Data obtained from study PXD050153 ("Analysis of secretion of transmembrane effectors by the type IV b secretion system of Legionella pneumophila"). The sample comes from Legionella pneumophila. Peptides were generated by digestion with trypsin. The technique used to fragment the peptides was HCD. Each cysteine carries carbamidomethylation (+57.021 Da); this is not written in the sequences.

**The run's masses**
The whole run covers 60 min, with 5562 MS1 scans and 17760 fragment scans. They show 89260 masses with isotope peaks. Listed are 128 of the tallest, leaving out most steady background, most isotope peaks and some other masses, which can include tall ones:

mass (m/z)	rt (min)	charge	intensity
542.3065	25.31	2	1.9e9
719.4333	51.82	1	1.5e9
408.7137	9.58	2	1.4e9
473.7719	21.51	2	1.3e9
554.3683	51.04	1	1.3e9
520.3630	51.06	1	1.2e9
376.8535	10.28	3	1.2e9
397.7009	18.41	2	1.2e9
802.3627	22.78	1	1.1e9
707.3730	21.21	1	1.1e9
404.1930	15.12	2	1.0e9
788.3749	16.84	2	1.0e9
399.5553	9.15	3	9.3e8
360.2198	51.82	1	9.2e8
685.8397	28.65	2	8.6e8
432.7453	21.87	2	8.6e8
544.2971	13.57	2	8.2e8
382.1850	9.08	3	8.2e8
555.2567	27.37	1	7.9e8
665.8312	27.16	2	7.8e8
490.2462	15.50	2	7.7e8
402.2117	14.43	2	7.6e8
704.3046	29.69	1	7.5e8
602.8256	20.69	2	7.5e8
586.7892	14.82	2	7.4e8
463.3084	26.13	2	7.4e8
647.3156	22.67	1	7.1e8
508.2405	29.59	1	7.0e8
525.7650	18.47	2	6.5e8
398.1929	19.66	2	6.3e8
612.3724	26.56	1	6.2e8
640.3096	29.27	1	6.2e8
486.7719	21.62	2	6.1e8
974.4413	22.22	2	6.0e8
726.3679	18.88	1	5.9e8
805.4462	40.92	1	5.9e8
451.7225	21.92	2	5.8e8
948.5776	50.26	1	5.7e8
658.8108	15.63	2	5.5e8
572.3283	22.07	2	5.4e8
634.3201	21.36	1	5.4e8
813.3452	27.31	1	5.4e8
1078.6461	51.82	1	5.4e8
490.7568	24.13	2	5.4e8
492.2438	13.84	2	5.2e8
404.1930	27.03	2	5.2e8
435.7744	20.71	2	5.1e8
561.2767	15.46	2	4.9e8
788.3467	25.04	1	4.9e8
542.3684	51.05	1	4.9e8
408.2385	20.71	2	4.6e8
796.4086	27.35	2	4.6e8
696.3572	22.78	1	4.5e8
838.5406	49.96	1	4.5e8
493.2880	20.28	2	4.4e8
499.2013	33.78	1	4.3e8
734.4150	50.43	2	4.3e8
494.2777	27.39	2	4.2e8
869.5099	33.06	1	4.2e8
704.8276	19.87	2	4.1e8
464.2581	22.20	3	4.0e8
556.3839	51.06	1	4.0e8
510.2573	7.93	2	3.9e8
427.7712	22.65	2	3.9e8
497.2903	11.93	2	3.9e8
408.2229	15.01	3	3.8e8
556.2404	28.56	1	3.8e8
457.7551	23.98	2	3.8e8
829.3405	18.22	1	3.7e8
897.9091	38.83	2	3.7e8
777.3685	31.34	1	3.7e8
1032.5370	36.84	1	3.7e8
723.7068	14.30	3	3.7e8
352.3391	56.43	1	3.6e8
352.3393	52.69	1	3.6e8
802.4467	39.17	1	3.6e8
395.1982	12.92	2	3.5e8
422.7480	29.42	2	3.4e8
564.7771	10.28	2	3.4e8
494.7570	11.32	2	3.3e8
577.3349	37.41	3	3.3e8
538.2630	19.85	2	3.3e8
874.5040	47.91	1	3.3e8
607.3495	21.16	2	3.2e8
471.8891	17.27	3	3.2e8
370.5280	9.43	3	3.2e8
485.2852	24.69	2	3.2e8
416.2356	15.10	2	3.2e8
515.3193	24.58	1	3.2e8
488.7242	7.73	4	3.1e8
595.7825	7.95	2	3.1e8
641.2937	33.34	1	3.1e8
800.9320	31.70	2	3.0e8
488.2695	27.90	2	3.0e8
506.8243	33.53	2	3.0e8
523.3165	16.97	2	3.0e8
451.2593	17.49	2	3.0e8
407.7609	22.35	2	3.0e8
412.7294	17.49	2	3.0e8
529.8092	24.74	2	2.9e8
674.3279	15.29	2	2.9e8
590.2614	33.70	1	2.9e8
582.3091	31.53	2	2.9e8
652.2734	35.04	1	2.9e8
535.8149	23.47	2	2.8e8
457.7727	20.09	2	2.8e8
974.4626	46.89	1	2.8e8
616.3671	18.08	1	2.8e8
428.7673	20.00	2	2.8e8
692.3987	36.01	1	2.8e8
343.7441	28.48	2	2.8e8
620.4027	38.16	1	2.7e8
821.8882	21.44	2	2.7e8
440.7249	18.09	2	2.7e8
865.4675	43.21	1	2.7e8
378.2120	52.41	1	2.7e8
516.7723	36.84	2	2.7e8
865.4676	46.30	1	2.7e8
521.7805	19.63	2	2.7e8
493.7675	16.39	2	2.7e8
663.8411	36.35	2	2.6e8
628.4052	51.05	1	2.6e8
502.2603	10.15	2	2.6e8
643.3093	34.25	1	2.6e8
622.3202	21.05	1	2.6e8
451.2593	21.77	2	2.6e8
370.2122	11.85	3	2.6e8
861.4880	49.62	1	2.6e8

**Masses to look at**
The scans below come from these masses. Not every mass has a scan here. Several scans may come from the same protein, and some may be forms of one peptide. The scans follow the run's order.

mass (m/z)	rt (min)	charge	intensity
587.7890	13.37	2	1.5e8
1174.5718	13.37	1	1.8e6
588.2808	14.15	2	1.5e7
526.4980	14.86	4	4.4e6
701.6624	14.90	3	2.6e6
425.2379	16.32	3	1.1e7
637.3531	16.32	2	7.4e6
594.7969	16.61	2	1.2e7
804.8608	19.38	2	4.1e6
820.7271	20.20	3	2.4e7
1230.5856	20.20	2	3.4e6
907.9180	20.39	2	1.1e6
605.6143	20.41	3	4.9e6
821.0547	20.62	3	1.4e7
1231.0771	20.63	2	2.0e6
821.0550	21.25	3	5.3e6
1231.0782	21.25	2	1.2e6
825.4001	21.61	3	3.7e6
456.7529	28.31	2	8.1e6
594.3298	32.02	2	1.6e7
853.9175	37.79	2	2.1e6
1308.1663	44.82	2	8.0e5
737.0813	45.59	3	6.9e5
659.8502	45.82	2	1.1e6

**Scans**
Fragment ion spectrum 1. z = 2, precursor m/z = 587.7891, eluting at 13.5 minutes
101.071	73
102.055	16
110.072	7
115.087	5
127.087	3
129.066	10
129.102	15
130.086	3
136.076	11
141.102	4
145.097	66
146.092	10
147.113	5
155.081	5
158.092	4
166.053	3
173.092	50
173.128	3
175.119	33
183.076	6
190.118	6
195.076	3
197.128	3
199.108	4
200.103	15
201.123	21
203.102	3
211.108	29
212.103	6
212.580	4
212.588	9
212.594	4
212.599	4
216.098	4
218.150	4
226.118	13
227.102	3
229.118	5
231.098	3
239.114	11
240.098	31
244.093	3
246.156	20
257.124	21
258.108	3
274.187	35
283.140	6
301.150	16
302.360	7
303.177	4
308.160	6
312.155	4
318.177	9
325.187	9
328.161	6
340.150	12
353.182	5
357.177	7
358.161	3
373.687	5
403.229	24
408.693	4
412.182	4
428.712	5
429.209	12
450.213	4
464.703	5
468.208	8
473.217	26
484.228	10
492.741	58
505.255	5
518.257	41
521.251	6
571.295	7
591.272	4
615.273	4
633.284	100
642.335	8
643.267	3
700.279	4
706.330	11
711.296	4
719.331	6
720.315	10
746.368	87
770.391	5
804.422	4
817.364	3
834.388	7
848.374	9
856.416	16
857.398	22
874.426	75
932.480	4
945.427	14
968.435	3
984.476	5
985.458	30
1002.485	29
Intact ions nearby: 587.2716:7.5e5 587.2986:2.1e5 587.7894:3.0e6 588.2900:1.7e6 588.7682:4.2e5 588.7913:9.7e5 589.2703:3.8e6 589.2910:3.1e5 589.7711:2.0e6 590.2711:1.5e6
Peptide call: TAQQIDDEVR
Assignment confidence: 99%
What each peak is: 101.071 is Q immonium, 102.055 is E immonium, 145.097 is a2, 155.081 is b2-H2O, 158.092 is y1-NH3, 173.092 is b2, 175.119 is y1, 200.103 is internal AQ, 201.123 is internal ID-CO, 229.118 is internal ID, 257.124 is internal QQ, 274.187 is y2, 283.140 is b3-H2O, 301.150 is b3, 328.161 is internal AQQ, 357.177 is internal QID, 373.687 is y6 2+, 403.229 is y3, 412.182 is b4-NH3, 428.712 is y7-H2O 2+, 429.209 is b4, 492.741 is y8-H2O 2+, 518.257 is y4, 615.273 is y5-H2O, 633.284 is y5, 746.368 is y6, 856.416 is y7-H2O, 857.398 is y7-NH3, 874.426 is y7, 984.476 is y8-H2O, 985.458 is y8-NH3, 1002.485 is y8

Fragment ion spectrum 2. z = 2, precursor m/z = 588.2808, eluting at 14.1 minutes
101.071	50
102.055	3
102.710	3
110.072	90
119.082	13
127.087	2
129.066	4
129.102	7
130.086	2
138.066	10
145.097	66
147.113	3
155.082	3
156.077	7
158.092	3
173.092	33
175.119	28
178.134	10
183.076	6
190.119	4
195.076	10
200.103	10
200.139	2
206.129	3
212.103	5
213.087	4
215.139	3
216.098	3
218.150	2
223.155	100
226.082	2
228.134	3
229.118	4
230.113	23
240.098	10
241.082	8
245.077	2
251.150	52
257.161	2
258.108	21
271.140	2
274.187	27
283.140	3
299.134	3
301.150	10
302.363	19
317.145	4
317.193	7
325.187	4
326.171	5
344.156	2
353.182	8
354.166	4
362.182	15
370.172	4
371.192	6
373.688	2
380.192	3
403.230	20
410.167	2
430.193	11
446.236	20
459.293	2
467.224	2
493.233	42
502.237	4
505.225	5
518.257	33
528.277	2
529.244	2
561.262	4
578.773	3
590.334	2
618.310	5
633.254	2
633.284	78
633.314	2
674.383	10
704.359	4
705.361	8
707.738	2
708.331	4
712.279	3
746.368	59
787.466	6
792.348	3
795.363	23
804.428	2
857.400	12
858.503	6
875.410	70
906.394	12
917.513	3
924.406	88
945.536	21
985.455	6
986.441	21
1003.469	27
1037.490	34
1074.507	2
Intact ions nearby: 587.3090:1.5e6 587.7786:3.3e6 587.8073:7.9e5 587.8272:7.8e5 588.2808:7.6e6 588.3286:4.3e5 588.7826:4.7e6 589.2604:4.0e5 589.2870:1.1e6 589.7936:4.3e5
Compared with scan 1, the neutral mass is about 0.98 Da heavier. Recurring here: scan 1's b3, y1, y2, y3, y4, y5, y6 and y6 2+. Shifted by that mass: that scan's b4 to 430.193, y7 to 875.410, y8 to 1003.469.
Peptide call: TAQQ[Deamidated]IDDEVR
Assignment confidence: 99%
What each peak is: 101.071 is Q immonium, 102.055 is E immonium, 145.097 is a2, 155.082 is b2-H2O, 158.092 is y1-NH3, 173.092 is b2, 175.119 is y1, 200.103 is internal AQ, 229.118 is internal ID, 230.113 is internal QQ[Deamidated]-CO, 245.077 is internal DE, 257.161 is y2-NH3, 258.108 is internal QQ[Deamidated], 274.187 is y2, 283.140 is b3-H2O, 301.150 is b3, 317.145 is y5 2+, 371.192 is internal QQ[Deamidated]I, 373.688 is y6 2+, 403.230 is y3, 430.193 is b4, 493.233 is y8-H2O 2+, 502.237 is y8 2+, 518.257 is y4, 529.244 is y9-NH3 2+, 633.284 is y5, 746.368 is y6, 857.400 is y7-H2O, 875.410 is y7, 985.455 is y8-H2O, 986.441 is y8-NH3, 1003.469 is y8, 1074.507 is y9

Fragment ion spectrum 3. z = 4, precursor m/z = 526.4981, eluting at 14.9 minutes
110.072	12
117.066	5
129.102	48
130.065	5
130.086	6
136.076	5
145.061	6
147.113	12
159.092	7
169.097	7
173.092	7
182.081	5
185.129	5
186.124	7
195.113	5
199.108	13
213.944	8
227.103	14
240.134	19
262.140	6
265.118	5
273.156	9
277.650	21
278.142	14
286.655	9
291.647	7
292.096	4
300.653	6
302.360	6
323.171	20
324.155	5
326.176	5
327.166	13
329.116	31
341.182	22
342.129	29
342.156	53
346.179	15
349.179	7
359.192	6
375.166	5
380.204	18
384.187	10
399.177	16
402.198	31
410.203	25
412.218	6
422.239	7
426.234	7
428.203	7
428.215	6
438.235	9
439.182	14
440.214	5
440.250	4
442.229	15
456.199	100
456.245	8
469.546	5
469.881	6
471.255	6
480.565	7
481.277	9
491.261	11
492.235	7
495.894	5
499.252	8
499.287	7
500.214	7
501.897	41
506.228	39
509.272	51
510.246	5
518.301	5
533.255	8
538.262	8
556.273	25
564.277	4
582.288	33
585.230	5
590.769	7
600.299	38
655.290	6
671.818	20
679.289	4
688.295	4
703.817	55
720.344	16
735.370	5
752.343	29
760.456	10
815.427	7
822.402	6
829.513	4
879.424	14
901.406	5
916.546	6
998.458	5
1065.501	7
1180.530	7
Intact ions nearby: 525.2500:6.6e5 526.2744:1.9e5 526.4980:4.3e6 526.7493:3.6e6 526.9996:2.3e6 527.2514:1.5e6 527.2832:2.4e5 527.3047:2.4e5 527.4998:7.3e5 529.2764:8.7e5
Peptide call: SGKEPTPPEDWGSTKPM[Oxidation]DK
Assignment confidence: 99%
What each peak is: 117.066 is a2, 129.102 is y1-H2O, 130.086 is y1-NH3, 145.061 is b2, 147.113 is y1, 159.092 is W immonium, 262.140 is y2, 273.156 is b3, 291.647 is b6-H2O 2+, 300.653 is b6 2+, 324.155 is internal PPE, 342.129 is internal PED, 349.179 is b7 2+, 384.187 is b4-H2O, 402.198 is b4, 412.218 is internal GKEP, 439.182 is internal PPED, 440.214 is y8 2+, 442.229 is y4-CH4SO, 456.245 is internal KEPT, 469.546 is y12 3+, 469.881 is y12 3+ iso1, 471.255 is a5, 499.252 is b5, 501.897 is y13 3+, 506.228 is y4, 533.255 is y9 2+, 582.288 is b6-H2O, 585.230 is internal PEDWG, 590.769 is y10 2+, 600.299 is b6, 655.290 is y11 2+, 671.818 is y12-CH4SO 2+, 703.817 is y12 2+, 720.344 is y13-CH4SO 2+, 735.370 is y6, 752.343 is y13 2+, 815.427 is y8-CH4SO, 822.402 is y7, 879.424 is y8, 1065.501 is y9, 1180.530 is y10

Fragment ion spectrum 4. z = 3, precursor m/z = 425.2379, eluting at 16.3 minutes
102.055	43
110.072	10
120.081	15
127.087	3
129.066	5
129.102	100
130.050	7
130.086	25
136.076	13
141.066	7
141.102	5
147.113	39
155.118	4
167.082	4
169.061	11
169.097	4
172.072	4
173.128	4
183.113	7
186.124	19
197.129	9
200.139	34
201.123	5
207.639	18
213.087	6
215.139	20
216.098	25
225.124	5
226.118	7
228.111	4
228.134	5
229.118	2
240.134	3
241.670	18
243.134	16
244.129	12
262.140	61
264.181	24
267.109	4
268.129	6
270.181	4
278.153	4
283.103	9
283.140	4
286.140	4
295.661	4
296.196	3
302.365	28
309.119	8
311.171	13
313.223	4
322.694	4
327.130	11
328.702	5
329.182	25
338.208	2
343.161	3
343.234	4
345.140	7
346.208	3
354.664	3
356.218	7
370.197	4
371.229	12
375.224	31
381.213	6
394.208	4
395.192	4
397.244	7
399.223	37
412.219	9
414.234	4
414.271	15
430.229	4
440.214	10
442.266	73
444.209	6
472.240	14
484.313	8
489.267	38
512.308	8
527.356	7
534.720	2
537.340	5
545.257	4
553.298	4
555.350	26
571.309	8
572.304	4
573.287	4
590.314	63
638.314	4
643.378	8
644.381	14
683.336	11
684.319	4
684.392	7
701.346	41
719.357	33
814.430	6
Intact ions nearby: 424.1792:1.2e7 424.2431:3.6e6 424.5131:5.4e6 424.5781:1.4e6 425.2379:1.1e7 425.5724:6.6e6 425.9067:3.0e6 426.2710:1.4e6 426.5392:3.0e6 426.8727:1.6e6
Peptide call: AKEILETNIDK
Assignment confidence: 99%
What each peak is: 102.055 is E immonium, 129.102 is y1-H2O, 130.086 is y1-NH3, 147.113 is y1, 183.113 is b2-NH3, 200.139 is b2, 201.123 is internal ID-CO, 215.139 is internal EI-CO, 216.098 is internal TN, 225.124 is internal EI-H2O, 228.134 is internal NI, 229.118 is internal ID, 243.134 is internal EI, 244.129 is y2-H2O, 262.140 is y2, 295.661 is y5 2+, 311.171 is b3-H2O, 327.130 is internal ETN-H2O, 329.182 is b3, 338.208 is internal EIL-H2O, 343.161 is internal NID, 345.140 is internal ETN, 356.218 is internal EIL, 371.229 is internal KEI, 375.224 is y3, 414.271 is a4, 442.266 is b4, 444.209 is internal TNID, 472.240 is y4-NH3, 484.313 is internal KEIL, 489.267 is y4, 527.356 is a5, 537.340 is b5-H2O, 555.350 is b5, 572.304 is y5-H2O, 573.287 is y5-NH3, 590.314 is y5, 684.392 is b6, 701.346 is y6-H2O, 719.357 is y6, 814.430 is y7-H2O

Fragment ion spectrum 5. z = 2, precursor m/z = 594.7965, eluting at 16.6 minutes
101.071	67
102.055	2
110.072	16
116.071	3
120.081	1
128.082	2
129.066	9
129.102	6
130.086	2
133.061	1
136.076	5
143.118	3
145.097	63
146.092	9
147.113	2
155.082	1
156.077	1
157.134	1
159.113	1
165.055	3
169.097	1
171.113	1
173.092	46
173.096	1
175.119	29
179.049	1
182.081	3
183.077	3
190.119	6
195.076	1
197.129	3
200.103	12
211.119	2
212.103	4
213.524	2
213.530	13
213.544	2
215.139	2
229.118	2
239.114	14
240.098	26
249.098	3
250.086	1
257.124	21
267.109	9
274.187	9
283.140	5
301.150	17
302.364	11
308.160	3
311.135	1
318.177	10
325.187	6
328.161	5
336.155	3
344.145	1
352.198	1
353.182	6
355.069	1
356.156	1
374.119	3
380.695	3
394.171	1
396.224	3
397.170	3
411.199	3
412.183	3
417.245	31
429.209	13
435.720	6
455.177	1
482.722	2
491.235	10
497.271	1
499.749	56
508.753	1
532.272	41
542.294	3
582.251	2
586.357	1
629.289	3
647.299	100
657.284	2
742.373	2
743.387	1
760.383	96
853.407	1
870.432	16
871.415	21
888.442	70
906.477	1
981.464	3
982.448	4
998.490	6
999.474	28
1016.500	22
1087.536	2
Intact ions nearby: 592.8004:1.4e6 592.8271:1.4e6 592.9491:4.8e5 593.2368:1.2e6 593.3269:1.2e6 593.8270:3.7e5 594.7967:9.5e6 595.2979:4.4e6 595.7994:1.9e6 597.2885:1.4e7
Against scan 1, this peptide measures about 14.01 Da heavier. The peaks in common include that scan's b2, b3, b4, y1 and y2. Shifted by that mass, divided by the ion's charge: scan 1's y3 to 417.245, y4 to 532.272, y5 to 647.299, y6 to 760.383, y6 2+ to 380.695.
Peptide call: TAQQIDDE[Methyl]VR
Assignment confidence: 90%
What each peak is: 101.071 is Q immonium, 145.097 is a2, 155.082 is b2-H2O, 173.092 is b2, 175.119 is y1, 200.103 is internal AQ, 229.118 is internal ID, 257.124 is internal QQ, 274.187 is y2, 283.140 is b3-H2O, 301.150 is b3, 328.161 is internal AQQ, 344.145 is internal IDD, 374.119 is internal DDE[Methyl], 380.695 is y6 2+, 411.199 is b4-H2O, 412.183 is b4-NH3, 417.245 is y3, 429.209 is b4, 435.720 is y7-H2O 2+, 499.749 is y8-H2O 2+, 508.753 is y8 2+, 532.272 is y4, 542.294 is b5, 629.289 is y5-H2O, 647.299 is y5, 742.373 is y6-H2O, 760.383 is y6, 870.432 is y7-H2O, 871.415 is y7-NH3, 888.442 is y7, 998.490 is y8-H2O, 999.474 is y8-NH3, 1016.500 is y8, 1087.536 is y9

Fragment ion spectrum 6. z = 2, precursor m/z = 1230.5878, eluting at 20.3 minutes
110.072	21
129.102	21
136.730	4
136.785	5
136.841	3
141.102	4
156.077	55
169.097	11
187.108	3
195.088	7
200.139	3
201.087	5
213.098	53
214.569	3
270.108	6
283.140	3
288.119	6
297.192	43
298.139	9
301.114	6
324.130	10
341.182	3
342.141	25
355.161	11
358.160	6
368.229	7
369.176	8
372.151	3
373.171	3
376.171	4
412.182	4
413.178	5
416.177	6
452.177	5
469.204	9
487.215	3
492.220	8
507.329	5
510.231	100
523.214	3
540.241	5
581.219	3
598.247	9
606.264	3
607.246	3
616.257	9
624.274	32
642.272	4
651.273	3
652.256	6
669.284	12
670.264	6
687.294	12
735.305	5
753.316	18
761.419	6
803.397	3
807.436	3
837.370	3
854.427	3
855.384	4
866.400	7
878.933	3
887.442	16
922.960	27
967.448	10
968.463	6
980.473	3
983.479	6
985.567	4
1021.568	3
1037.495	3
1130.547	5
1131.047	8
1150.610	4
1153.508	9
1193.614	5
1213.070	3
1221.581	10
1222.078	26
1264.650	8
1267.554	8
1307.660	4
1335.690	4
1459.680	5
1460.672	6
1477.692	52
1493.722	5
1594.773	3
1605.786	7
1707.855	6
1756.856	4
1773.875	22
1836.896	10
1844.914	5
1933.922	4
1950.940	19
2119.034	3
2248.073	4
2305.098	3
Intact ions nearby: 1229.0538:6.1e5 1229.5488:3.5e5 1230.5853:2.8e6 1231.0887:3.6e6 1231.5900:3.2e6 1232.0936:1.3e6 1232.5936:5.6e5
Peptide call: AESVNDAPAKPINGETIENPAEGH
Assignment confidence: 99%
What each peak is: 110.072 is H immonium, 141.102 is internal AP-CO, 156.077 is y1, 169.097 is internal AP, 187.108 is internal SV, 195.088 is y2-H2O, 200.139 is internal AK, 201.087 is b2, 213.098 is y2, 270.108 is b3-H2O, 283.140 is internal NPA, 288.119 is b3, 297.192 is internal PAK, 298.139 is internal PAE, 301.114 is internal NDA, 324.130 is y3-H2O, 342.141 is y3, 355.161 is internal DAPA, 368.229 is internal APAK, 369.176 is b4-H2O, 412.182 is internal ENPA, 413.178 is y4, 416.177 is internal SVND, 492.220 is y5-H2O, 507.329 is internal PAKPI, 510.231 is y5, 598.247 is b6-H2O, 606.264 is y6-H2O, 607.246 is y6-NH3, 616.257 is b6, 624.274 is y6, 669.284 is b7-H2O, 670.264 is b7-NH3, 687.294 is b7, 735.305 is y7-H2O, 753.316 is y7, 803.397 is y15 2+, 837.370 is b9-H2O, 854.427 is b17 2+, 855.384 is b9, 866.400 is y8, 878.933 is y17-NH3 2+, 887.442 is y17 2+, 922.960 is y18 2+, 967.448 is y9, 980.473 is y19 2+, 983.479 is b10, 1037.495 is y20 2+, 1130.547 is y22 2+, 1131.047 is y22 2+ iso1, 1153.508 is y11, 1193.614 is b12, 1221.581 is parent-H2O 2+, 1222.078 is parent-NH3 2+, 1267.554 is y12, 1307.660 is b13, 1459.680 is y14-H2O, 1460.672 is y14-NH3, 1477.692 is y14, 1493.722 is b15, 1594.773 is b16, 1605.786 is y15, 1707.855 is b17, 1756.856 is y17-NH3, 1773.875 is y17, 1836.896 is b18, 1844.914 is y18, 1933.922 is b19-NH3, 1950.940 is b19, 2119.034 is b21, 2248.073 is b22, 2305.098 is b23

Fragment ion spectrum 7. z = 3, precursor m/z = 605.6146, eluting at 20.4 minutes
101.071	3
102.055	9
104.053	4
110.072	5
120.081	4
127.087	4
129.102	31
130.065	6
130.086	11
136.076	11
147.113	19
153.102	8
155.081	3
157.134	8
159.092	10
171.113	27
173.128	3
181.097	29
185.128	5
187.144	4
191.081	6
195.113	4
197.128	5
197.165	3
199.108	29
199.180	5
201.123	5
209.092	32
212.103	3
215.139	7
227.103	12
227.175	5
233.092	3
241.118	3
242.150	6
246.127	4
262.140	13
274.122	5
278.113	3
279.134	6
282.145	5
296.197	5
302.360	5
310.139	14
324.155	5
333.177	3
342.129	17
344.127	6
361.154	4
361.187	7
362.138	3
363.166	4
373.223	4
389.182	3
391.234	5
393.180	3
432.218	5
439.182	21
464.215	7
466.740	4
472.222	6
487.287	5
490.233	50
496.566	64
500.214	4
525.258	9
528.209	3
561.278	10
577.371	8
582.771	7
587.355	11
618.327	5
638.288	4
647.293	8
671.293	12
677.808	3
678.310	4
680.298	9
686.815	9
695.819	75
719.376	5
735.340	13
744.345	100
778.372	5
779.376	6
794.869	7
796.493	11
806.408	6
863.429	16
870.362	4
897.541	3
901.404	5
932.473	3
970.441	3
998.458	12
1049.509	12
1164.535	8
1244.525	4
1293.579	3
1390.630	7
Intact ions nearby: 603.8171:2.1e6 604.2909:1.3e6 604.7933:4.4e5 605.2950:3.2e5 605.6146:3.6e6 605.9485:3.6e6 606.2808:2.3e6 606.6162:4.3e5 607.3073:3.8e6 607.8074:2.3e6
Peptide call: EPTPPEDWGSTKPMDK
Assignment confidence: 99%
What each peak is: 102.055 is a1, 104.053 is M immonium, 129.102 is y1-H2O, 130.086 is y1-NH3, 147.113 is y1, 159.092 is W immonium, 195.113 is internal PP, 199.108 is a2, 209.092 is b2-H2O, 227.103 is b2, 262.140 is y2, 310.139 is b3-H2O, 324.155 is internal PPE, 342.129 is internal PED, 344.127 is internal PMD, 393.180 is y3, 432.218 is y8 2+, 439.182 is internal PPED, 472.222 is y4-H2O, 490.233 is y4, 496.566 is y13 3+, 525.258 is y9 2+, 528.209 is internal PEDW, 582.771 is y10 2+, 618.327 is y5, 638.288 is y11-H2O 2+, 647.293 is y11 2+, 686.815 is y12-H2O 2+, 695.819 is y12 2+, 719.376 is y6, 735.340 is y13-H2O 2+, 744.345 is y13 2+, 794.869 is y14 2+, 806.408 is y7, 863.429 is y8, 1049.509 is y9, 1164.535 is y10, 1293.579 is y11, 1390.630 is y12

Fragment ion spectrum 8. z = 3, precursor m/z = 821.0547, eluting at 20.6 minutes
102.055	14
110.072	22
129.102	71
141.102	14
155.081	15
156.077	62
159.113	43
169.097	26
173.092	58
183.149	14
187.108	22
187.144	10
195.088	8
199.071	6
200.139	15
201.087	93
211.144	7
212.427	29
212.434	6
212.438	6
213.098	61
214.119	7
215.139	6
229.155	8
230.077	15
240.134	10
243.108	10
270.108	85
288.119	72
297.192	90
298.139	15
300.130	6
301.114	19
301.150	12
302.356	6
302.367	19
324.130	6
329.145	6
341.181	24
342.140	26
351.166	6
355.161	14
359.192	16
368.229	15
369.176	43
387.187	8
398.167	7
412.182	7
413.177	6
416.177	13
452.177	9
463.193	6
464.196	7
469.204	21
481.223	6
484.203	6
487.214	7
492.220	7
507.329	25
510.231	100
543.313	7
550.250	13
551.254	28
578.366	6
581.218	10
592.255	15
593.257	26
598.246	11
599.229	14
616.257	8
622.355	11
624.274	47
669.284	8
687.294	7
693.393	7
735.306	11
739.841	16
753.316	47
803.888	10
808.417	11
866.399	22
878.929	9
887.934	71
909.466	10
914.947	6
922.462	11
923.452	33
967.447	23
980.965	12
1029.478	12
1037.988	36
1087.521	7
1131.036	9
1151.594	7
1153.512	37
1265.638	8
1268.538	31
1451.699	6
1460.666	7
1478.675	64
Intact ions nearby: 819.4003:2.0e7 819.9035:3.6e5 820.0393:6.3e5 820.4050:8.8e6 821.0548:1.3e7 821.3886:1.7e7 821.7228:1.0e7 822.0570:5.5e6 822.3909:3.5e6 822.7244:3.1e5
Against scan 6, the neutral mass is about 0.98 Da heavier. Recurring here: scan 6's y3, y4, y5, y6, y7, y8, y9 and y11. Shifted by that mass, divided by the ion's charge: that scan's y12 to 1268.538, y14 to 1478.675, y15 2+ to 803.888, y17 2+ to 887.934, y18 2+ to 923.452.
Peptide call: AESVNDAPAKPIN[Deamidated]GETIENPAEGH
Assignment confidence: 99%
What each peak is: 102.055 is E immonium, 110.072 is H immonium, 141.102 is internal AP-CO, 156.077 is y1, 159.113 is internal SV-CO, 169.097 is internal AP, 173.092 is a2, 183.149 is internal PI-CO, 187.108 is internal SV, 187.144 is internal TI-CO, 195.088 is y2-H2O, 200.139 is internal AK, 201.087 is b2, 211.144 is internal PI, 213.098 is y2, 214.119 is internal VN, 215.139 is internal TI, 230.077 is internal ND, 240.134 is internal APA, 270.108 is b3-H2O, 288.119 is b3, 297.192 is internal PAK, 298.139 is internal PAE, 301.114 is internal NDA, 301.150 is internal SVN, 324.130 is y3-H2O, 329.145 is internal VND, 342.140 is y3, 355.161 is internal DAPA, 359.192 is a4, 368.229 is internal APAK, 369.176 is b4-H2O, 387.187 is b4, 398.167 is internal NDAP, 412.182 is internal ENPA, 413.177 is y4, 416.177 is internal SVND, 484.203 is b5-NH3, 492.220 is y5-H2O, 507.329 is internal PAKPI, 510.231 is y5, 598.246 is b6-H2O, 599.229 is b6-NH3, 616.257 is b6, 622.355 is internal PAKPIN[Deamidated], 624.274 is y6, 669.284 is b7-H2O, 687.294 is b7, 735.306 is y7-H2O, 739.841 is y14 2+, 753.316 is y7, 803.888 is y15 2+, 866.399 is y8, 878.929 is y17-H2O 2+, 887.934 is y17 2+, 914.947 is y18-NH3 2+, 923.452 is y18 2+, 967.447 is y9, 980.965 is y19 2+, 1029.478 is y20-NH3 2+, 1037.988 is y20 2+, 1087.521 is y21 2+, 1131.036 is y22 2+, 1153.512 is y11, 1268.538 is y12, 1460.666 is y14-H2O, 1478.675 is y14

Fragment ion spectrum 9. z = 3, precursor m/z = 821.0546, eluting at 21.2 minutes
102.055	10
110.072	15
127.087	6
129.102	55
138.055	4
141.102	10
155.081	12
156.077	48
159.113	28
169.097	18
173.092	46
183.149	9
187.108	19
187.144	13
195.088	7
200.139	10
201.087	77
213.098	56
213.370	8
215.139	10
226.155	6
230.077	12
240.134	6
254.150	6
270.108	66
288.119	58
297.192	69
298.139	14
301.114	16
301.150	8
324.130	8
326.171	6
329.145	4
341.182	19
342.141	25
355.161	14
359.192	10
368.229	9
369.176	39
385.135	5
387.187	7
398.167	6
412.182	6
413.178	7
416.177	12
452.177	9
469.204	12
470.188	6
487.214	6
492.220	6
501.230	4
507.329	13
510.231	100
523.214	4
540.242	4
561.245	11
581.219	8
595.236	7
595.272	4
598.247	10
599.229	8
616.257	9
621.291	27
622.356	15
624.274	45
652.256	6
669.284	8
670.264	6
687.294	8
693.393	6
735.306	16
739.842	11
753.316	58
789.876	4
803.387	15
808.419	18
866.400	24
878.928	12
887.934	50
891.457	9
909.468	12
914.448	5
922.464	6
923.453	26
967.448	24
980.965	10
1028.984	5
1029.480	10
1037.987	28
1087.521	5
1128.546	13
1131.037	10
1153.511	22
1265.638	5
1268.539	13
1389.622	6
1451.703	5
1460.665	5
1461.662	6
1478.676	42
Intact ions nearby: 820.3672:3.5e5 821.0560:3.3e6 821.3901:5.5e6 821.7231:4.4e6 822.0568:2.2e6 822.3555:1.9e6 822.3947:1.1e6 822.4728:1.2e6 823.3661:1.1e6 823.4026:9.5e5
The same precursor as scan 8. Recurring here: that scan's y14, y14 2+, y17 2+, y18 2+, y19 2+, y20 2+, y21 2+ and y22 2+.
Peptide call: AESVNDAPAKPIN[Deamidated]GETIENPAEGH
Assignment confidence: 99%
What each peak is: 102.055 is E immonium, 110.072 is H immonium, 141.102 is internal AP-CO, 156.077 is y1, 159.113 is internal SV-CO, 169.097 is internal AP, 173.092 is a2, 187.108 is internal SV, 187.144 is internal TI-CO, 195.088 is y2-H2O, 200.139 is internal AK, 201.087 is b2, 213.098 is y2, 215.139 is internal TI, 226.155 is internal KP, 230.077 is internal ND, 240.134 is internal APA, 270.108 is b3-H2O, 288.119 is b3, 297.192 is internal PAK, 298.139 is internal PAE, 301.114 is internal NDA, 301.150 is internal SVN, 324.130 is y3-H2O, 326.171 is internal PIN[Deamidated], 329.145 is internal VND, 342.141 is y3, 355.161 is internal DAPA, 359.192 is a4, 368.229 is internal APAK, 369.176 is b4-H2O, 387.187 is b4, 398.167 is internal NDAP, 412.182 is internal ENPA, 413.178 is y4, 416.177 is internal SVND, 492.220 is y5-H2O, 501.230 is b5, 507.329 is internal PAKPI, 510.231 is y5, 598.247 is b6-H2O, 599.229 is b6-NH3, 616.257 is b6, 622.356 is internal PAKPIN[Deamidated], 624.274 is y6, 669.284 is b7-H2O, 670.264 is b7-NH3, 687.294 is b7, 735.306 is y7-H2O, 739.842 is y14 2+, 753.316 is y7, 866.400 is y8, 878.928 is y17-H2O 2+, 887.934 is y17 2+, 914.448 is y18-H2O 2+, 923.453 is y18 2+, 967.448 is y9, 980.965 is y19 2+, 1028.984 is y20-H2O 2+, 1029.480 is y20-NH3 2+, 1037.987 is y20 2+, 1087.521 is y21 2+, 1131.037 is y22 2+, 1153.511 is y11, 1268.539 is y12, 1460.665 is y14-H2O, 1461.662 is y14-H2O iso1, 1478.676 is y14

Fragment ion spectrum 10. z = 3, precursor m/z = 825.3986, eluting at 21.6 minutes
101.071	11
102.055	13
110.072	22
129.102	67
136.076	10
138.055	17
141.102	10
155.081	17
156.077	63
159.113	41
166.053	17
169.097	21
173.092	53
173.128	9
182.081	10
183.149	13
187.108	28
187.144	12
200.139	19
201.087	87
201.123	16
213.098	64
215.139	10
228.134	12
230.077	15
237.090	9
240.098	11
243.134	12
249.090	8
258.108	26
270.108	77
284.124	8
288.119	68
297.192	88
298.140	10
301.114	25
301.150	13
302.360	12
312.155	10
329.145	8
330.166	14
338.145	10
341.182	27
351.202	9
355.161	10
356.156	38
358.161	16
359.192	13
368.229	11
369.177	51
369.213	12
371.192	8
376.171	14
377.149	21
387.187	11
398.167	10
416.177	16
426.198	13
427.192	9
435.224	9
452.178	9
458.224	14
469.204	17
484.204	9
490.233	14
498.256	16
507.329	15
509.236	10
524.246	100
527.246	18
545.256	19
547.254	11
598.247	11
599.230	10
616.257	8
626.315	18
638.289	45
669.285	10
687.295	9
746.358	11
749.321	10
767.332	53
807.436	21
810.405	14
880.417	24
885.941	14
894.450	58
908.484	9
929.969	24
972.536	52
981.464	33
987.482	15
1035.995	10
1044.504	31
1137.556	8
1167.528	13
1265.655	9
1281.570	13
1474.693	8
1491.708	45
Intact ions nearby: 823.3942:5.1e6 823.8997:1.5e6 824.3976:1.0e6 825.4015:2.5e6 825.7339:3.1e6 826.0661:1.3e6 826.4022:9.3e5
Compared with scan 6, the neutral mass is about 14.01 Da heavier. The peaks in common include that scan's b2, b3, b6, b7, y1 and y2. Moved by the same mass: that scan's y3 to 356.156, y4 to 427.192, y5 to 524.246, y6 to 638.289, y7 to 767.332.
Peptide call: AESVNDAPAKPINGETIENPAE[Methyl]GH
Assignment confidence: 90%
What each peak is: 102.055 is E immonium, 110.072 is H immonium, 141.102 is internal AP-CO, 156.077 is y1, 159.113 is internal SV-CO, 169.097 is internal AP, 173.092 is a2, 187.108 is internal SV, 187.144 is internal TI-CO, 200.139 is internal AK, 201.087 is b2, 213.098 is y2, 215.139 is internal TI, 228.134 is internal IN, 230.077 is internal ND, 243.134 is internal IE, 270.108 is b3-H2O, 284.124 is internal DAP, 288.119 is b3, 297.192 is internal PAK, 301.114 is internal NDA, 301.150 is internal SVN, 312.155 is internal PAE[Methyl], 329.145 is internal VND, 338.145 is y3-H2O, 355.161 is internal DAPA, 356.156 is y3, 359.192 is a4, 368.229 is internal APAK, 369.177 is b4-H2O, 387.187 is b4, 398.167 is internal NDAP, 416.177 is internal SVND, 426.198 is internal NPAE[Methyl], 427.192 is y4, 458.224 is internal TIEN, 484.204 is b5-NH3, 507.329 is internal PAKPI, 524.246 is y5, 598.247 is b6-H2O, 599.230 is b6-NH3, 616.257 is b6, 638.289 is y6, 669.285 is b7-H2O, 687.295 is b7, 746.358 is y14 2+, 749.321 is y7-H2O, 767.332 is y7, 810.405 is y15 2+, 880.417 is y8, 885.941 is y17-NH3 2+, 894.450 is y17 2+, 929.969 is y18 2+, 981.464 is y9, 987.482 is y19 2+, 1035.995 is y20-NH3 2+, 1044.504 is y20 2+, 1137.556 is y22 2+, 1167.528 is y11, 1281.570 is y12, 1474.693 is y14-NH3, 1491.708 is y14

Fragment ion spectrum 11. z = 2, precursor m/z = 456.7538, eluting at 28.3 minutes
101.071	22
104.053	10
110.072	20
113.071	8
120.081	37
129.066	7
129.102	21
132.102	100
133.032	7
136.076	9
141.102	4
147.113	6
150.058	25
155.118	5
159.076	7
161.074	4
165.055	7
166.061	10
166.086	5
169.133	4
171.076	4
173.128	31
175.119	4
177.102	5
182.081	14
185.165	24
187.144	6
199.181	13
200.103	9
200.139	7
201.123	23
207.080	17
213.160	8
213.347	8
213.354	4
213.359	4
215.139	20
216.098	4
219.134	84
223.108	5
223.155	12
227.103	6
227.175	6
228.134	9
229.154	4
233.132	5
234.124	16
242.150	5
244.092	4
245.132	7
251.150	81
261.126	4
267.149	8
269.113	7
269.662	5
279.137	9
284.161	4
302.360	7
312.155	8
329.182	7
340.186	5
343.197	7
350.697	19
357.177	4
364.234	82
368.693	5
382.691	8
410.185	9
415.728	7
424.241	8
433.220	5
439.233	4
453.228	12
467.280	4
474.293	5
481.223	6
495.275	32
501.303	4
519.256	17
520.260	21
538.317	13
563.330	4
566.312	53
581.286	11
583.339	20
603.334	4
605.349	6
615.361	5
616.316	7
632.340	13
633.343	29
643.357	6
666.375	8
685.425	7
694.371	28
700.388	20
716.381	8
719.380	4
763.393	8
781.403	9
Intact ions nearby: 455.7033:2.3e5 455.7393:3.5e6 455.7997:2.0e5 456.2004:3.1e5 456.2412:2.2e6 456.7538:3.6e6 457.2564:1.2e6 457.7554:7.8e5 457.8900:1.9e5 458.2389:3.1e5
Peptide call: LHLMAQSL
Assignment confidence: 99%
What each peak is: 101.071 is Q immonium, 104.053 is M immonium, 110.072 is H immonium, 132.102 is y1, 200.103 is internal AQ, 201.123 is y2-H2O, 216.098 is internal QS, 219.134 is y2, 223.155 is a2, 245.132 is internal LM, 251.150 is b2, 329.182 is y3-H2O, 364.234 is b3, 382.691 is b7-NH3 2+, 453.228 is internal HLMA, 467.280 is a4, 495.275 is b4, 538.317 is a5, 566.312 is b5, 666.375 is a6, 694.371 is b6, 763.393 is b7-H2O, 781.403 is b7

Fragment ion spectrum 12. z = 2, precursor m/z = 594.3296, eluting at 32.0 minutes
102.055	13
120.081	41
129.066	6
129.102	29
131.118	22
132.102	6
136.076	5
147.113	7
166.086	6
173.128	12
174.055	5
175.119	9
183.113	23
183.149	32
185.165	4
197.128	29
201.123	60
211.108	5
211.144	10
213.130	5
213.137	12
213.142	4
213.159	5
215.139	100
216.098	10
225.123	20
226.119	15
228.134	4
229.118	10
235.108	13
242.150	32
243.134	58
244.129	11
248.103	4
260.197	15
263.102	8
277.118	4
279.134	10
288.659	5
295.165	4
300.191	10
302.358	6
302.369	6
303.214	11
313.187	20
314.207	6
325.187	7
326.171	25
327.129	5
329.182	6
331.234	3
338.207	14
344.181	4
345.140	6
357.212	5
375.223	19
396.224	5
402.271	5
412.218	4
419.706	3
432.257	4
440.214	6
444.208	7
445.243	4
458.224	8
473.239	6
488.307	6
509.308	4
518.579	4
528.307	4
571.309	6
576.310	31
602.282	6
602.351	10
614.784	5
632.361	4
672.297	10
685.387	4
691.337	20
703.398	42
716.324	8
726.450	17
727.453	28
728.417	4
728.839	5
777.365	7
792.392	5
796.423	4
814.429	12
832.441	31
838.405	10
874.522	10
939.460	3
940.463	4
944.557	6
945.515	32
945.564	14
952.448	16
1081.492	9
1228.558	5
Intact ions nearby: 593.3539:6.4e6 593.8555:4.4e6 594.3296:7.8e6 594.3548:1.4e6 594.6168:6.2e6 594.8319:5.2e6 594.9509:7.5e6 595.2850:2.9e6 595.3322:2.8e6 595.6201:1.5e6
Peptide call: EILETNIDKL
Assignment confidence: 99%
What each peak is: 102.055 is a1, 132.102 is y1, 215.139 is a2, 225.123 is b2-H2O, 243.134 is b2, 260.197 is y2, 326.171 is internal LET-H2O, 327.129 is internal ETN-H2O, 329.182 is internal TNI, 338.207 is b3-H2O, 344.181 is internal LET, 345.140 is internal ETN, 357.212 is y3-H2O, 375.223 is y3, 444.208 is internal TNID, 458.224 is internal LETN, 488.307 is y4, 602.351 is y5, 685.387 is y6-H2O, 703.398 is y6, 814.429 is y7-H2O, 832.441 is y7, 945.515 is y8

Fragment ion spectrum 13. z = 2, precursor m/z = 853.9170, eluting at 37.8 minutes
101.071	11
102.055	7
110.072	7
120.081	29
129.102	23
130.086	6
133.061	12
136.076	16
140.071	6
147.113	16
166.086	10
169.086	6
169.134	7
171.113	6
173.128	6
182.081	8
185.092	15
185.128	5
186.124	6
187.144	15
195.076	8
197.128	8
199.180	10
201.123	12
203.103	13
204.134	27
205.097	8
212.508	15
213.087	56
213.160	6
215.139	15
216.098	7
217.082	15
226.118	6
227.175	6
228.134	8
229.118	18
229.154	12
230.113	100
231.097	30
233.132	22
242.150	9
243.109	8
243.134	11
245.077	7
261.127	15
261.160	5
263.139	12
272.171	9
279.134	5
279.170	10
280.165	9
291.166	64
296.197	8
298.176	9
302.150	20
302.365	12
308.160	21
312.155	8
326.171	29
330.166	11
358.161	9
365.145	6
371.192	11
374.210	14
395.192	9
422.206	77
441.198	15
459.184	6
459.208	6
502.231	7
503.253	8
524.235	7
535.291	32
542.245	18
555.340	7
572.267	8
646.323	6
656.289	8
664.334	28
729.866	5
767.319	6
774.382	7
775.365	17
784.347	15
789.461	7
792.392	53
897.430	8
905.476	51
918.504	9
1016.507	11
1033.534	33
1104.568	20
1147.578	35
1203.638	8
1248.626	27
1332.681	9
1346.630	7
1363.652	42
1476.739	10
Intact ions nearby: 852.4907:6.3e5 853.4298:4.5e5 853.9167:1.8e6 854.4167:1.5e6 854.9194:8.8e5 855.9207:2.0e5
Peptide call: ETIDTNQIQEIMSGK
Assignment confidence: 99%
What each peak is: 101.071 is Q immonium, 102.055 is a1, 129.102 is y1-H2O, 130.086 is y1-NH3, 147.113 is y1, 186.124 is y2-H2O, 187.144 is internal TI-CO, 197.128 is internal TI-H2O, 201.123 is internal ID-CO, 203.103 is a2, 204.134 is y2, 213.087 is b2-H2O, 215.139 is internal TI, 216.098 is internal TN, 217.082 is internal DT, 229.118 is internal ID, 231.097 is b2, 242.150 is internal QI, 243.109 is internal NQ, 243.134 is internal EI, 291.166 is y3, 312.155 is internal TID-H2O, 326.171 is b3-H2O, 330.166 is internal TID, 371.192 is internal IQE, 422.206 is y4, 441.198 is b4-H2O, 459.184 is internal DTNQ, 459.208 is b4, 502.231 is internal QEIM, 535.291 is y5, 542.245 is b5-H2O, 646.323 is y6-H2O, 656.289 is b6-H2O, 664.334 is y6, 729.866 is y13-H2O 2+, 774.382 is y7-H2O, 775.365 is y7-NH3, 784.347 is b7-H2O, 792.392 is y7, 897.430 is b8-H2O, 905.476 is y8, 1016.507 is y9-NH3, 1033.534 is y9, 1147.578 is y10, 1248.626 is y11, 1346.630 is y12-NH3, 1363.652 is y12, 1476.739 is y13

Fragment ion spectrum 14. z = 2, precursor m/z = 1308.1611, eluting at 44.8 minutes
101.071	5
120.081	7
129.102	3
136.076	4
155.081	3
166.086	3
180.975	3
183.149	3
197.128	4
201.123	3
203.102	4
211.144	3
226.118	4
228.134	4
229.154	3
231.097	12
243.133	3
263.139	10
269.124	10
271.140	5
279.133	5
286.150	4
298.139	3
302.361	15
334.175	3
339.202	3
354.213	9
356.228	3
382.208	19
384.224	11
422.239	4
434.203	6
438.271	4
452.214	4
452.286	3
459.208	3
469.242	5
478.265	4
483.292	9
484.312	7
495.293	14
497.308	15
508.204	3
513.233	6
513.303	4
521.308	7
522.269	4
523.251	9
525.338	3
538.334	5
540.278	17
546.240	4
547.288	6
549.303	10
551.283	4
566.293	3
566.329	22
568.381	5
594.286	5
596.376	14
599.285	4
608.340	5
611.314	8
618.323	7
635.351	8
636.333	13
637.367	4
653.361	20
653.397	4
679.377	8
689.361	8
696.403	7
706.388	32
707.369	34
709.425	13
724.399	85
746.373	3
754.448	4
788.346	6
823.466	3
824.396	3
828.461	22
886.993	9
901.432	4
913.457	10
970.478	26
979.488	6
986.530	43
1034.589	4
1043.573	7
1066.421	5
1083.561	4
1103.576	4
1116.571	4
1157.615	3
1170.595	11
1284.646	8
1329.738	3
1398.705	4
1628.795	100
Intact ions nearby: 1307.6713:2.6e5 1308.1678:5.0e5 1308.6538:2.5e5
Peptide call: none found

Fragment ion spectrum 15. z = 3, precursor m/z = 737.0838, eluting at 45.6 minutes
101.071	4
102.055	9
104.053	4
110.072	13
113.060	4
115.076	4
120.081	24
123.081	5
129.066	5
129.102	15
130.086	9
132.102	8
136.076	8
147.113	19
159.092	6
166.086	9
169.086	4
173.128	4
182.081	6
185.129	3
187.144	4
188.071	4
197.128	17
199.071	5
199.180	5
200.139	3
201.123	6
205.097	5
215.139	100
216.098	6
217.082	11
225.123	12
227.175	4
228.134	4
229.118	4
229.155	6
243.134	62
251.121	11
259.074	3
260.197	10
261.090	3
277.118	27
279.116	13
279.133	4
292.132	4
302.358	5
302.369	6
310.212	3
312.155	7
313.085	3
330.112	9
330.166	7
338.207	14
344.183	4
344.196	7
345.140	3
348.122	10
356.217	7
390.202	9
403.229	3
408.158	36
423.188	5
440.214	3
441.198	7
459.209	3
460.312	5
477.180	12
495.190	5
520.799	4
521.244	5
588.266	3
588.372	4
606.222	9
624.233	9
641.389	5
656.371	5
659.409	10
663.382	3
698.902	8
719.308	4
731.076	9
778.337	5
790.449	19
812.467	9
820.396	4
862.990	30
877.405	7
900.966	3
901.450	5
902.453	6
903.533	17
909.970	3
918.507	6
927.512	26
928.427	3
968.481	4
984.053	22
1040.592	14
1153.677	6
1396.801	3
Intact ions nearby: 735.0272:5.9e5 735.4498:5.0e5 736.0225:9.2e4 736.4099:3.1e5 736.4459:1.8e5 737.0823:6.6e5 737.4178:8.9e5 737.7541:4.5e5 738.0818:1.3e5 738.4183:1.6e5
Against scan 12, this peptide measures about 1021.58 Da heavier. Shared peaks include scan 12's b2. Shifted by that mass: scan 12's y1 to 1153.677 (y10 here), y3 to 1396.801 (y12 here).
Peptide call: EILETNIDKLHLMAQSLIK
Assignment confidence: 99%
What each peak is: 101.071 is Q immonium, 102.055 is a1, 104.053 is M immonium, 110.072 is H immonium, 129.102 is y1-H2O, 130.086 is y1-NH3, 147.113 is y1, 173.128 is internal SL-CO, 187.144 is y3 2+, 199.180 is internal IL-CO, 200.139 is internal NI-CO, 201.123 is internal SL, 215.139 is a2, 216.098 is internal TN, 225.123 is b2-H2O, 227.175 is internal IL, 228.134 is internal NI, 229.118 is internal ID, 243.134 is b2, 260.197 is y2, 338.207 is b3-H2O, 344.183 is internal LET, 345.140 is internal ETN, 356.217 is b3, 460.312 is y4, 520.799 is y9 2+, 588.372 is y5, 641.389 is y11 2+, 656.371 is y17 3+, 659.409 is y6, 698.902 is y12 2+, 731.076 is parent-H2O 3+, 790.449 is y7, 812.467 is y14 2+, 862.990 is y15 2+, 903.533 is y8, 909.970 is b16-H2O 2+, 918.507 is y16-H2O 2+, 927.512 is y16 2+, 984.053 is y17 2+, 1040.592 is y9, 1153.677 is y10, 1396.801 is y12

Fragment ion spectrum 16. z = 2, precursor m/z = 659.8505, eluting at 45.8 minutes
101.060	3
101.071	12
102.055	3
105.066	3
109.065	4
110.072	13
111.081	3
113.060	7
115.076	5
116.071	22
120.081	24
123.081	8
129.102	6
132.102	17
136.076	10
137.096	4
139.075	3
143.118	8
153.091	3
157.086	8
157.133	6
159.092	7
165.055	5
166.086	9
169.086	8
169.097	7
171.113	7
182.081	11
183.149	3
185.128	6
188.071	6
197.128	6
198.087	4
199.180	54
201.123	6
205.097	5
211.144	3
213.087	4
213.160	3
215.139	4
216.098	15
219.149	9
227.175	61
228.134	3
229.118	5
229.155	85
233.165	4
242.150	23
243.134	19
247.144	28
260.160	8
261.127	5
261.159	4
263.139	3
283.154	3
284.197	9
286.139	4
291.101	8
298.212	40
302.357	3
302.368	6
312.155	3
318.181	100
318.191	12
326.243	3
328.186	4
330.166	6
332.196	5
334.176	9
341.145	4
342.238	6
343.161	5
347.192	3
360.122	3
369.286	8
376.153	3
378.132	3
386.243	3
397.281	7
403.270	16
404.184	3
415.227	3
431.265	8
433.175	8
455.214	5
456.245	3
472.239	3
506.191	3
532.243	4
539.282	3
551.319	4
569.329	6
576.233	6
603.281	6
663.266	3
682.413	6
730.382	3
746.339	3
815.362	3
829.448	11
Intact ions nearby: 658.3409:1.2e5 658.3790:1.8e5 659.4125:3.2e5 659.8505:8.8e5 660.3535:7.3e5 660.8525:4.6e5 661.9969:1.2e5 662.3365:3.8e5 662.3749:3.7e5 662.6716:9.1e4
Peptide call: none found

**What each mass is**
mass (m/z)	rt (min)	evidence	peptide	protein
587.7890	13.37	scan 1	TAQQIDDEVR	ftsH
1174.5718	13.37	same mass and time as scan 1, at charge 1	TAQQIDDEVR	ftsH
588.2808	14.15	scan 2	TAQQ[Deamidated]IDDEVR	ftsH
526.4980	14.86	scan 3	SGKEPTPPEDWGSTKPM[Oxidation]DK	ftsH
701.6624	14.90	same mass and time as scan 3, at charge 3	SGKEPTPPEDWGSTKPM[Oxidation]DK	ftsH
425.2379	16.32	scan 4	AKEILETNIDK	ftsH
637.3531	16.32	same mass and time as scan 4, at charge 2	AKEILETNIDK	ftsH
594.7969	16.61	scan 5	TAQQIDDE[Methyl]VR	ftsH
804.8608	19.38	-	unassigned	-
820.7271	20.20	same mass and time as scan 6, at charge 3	AESVNDAPAKPINGETIENPAEGH	ftsH
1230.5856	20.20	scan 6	AESVNDAPAKPINGETIENPAEGH	ftsH
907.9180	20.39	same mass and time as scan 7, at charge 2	EPTPPEDWGSTKPMDK	ftsH
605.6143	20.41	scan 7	EPTPPEDWGSTKPMDK	ftsH
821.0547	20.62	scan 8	AESVNDAPAKPIN[Deamidated]GETIENPAEGH	ftsH
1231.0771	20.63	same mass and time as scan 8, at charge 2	AESVNDAPAKPIN[Deamidated]GETIENPAEGH	ftsH
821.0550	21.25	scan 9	AESVNDAPAKPIN[Deamidated]GETIENPAEGH	ftsH
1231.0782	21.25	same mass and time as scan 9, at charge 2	AESVNDAPAKPIN[Deamidated]GETIENPAEGH	ftsH
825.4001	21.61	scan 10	AESVNDAPAKPINGETIENPAE[Methyl]GH	ftsH
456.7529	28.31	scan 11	LHLMAQSL	ftsH
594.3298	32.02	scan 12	EILETNIDKL	ftsH
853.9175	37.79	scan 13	ETIDTNQIQEIMSGK	ftsH
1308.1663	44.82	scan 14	unassigned	-
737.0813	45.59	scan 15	EILETNIDKLHLMAQSLIK	ftsH
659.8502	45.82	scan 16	unassigned	-

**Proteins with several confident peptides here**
- Scans 1, 2, 3, 4, 5, 6, 7, 8, 9, 10, 11, 12, 13 and 15: 9 peptides of ATP-dependent zinc metalloprotease FtsH (ftsH, A0AAN5T7W4). These scans cover residues 544-553, 563-583 and 585-639 of its 639 residues.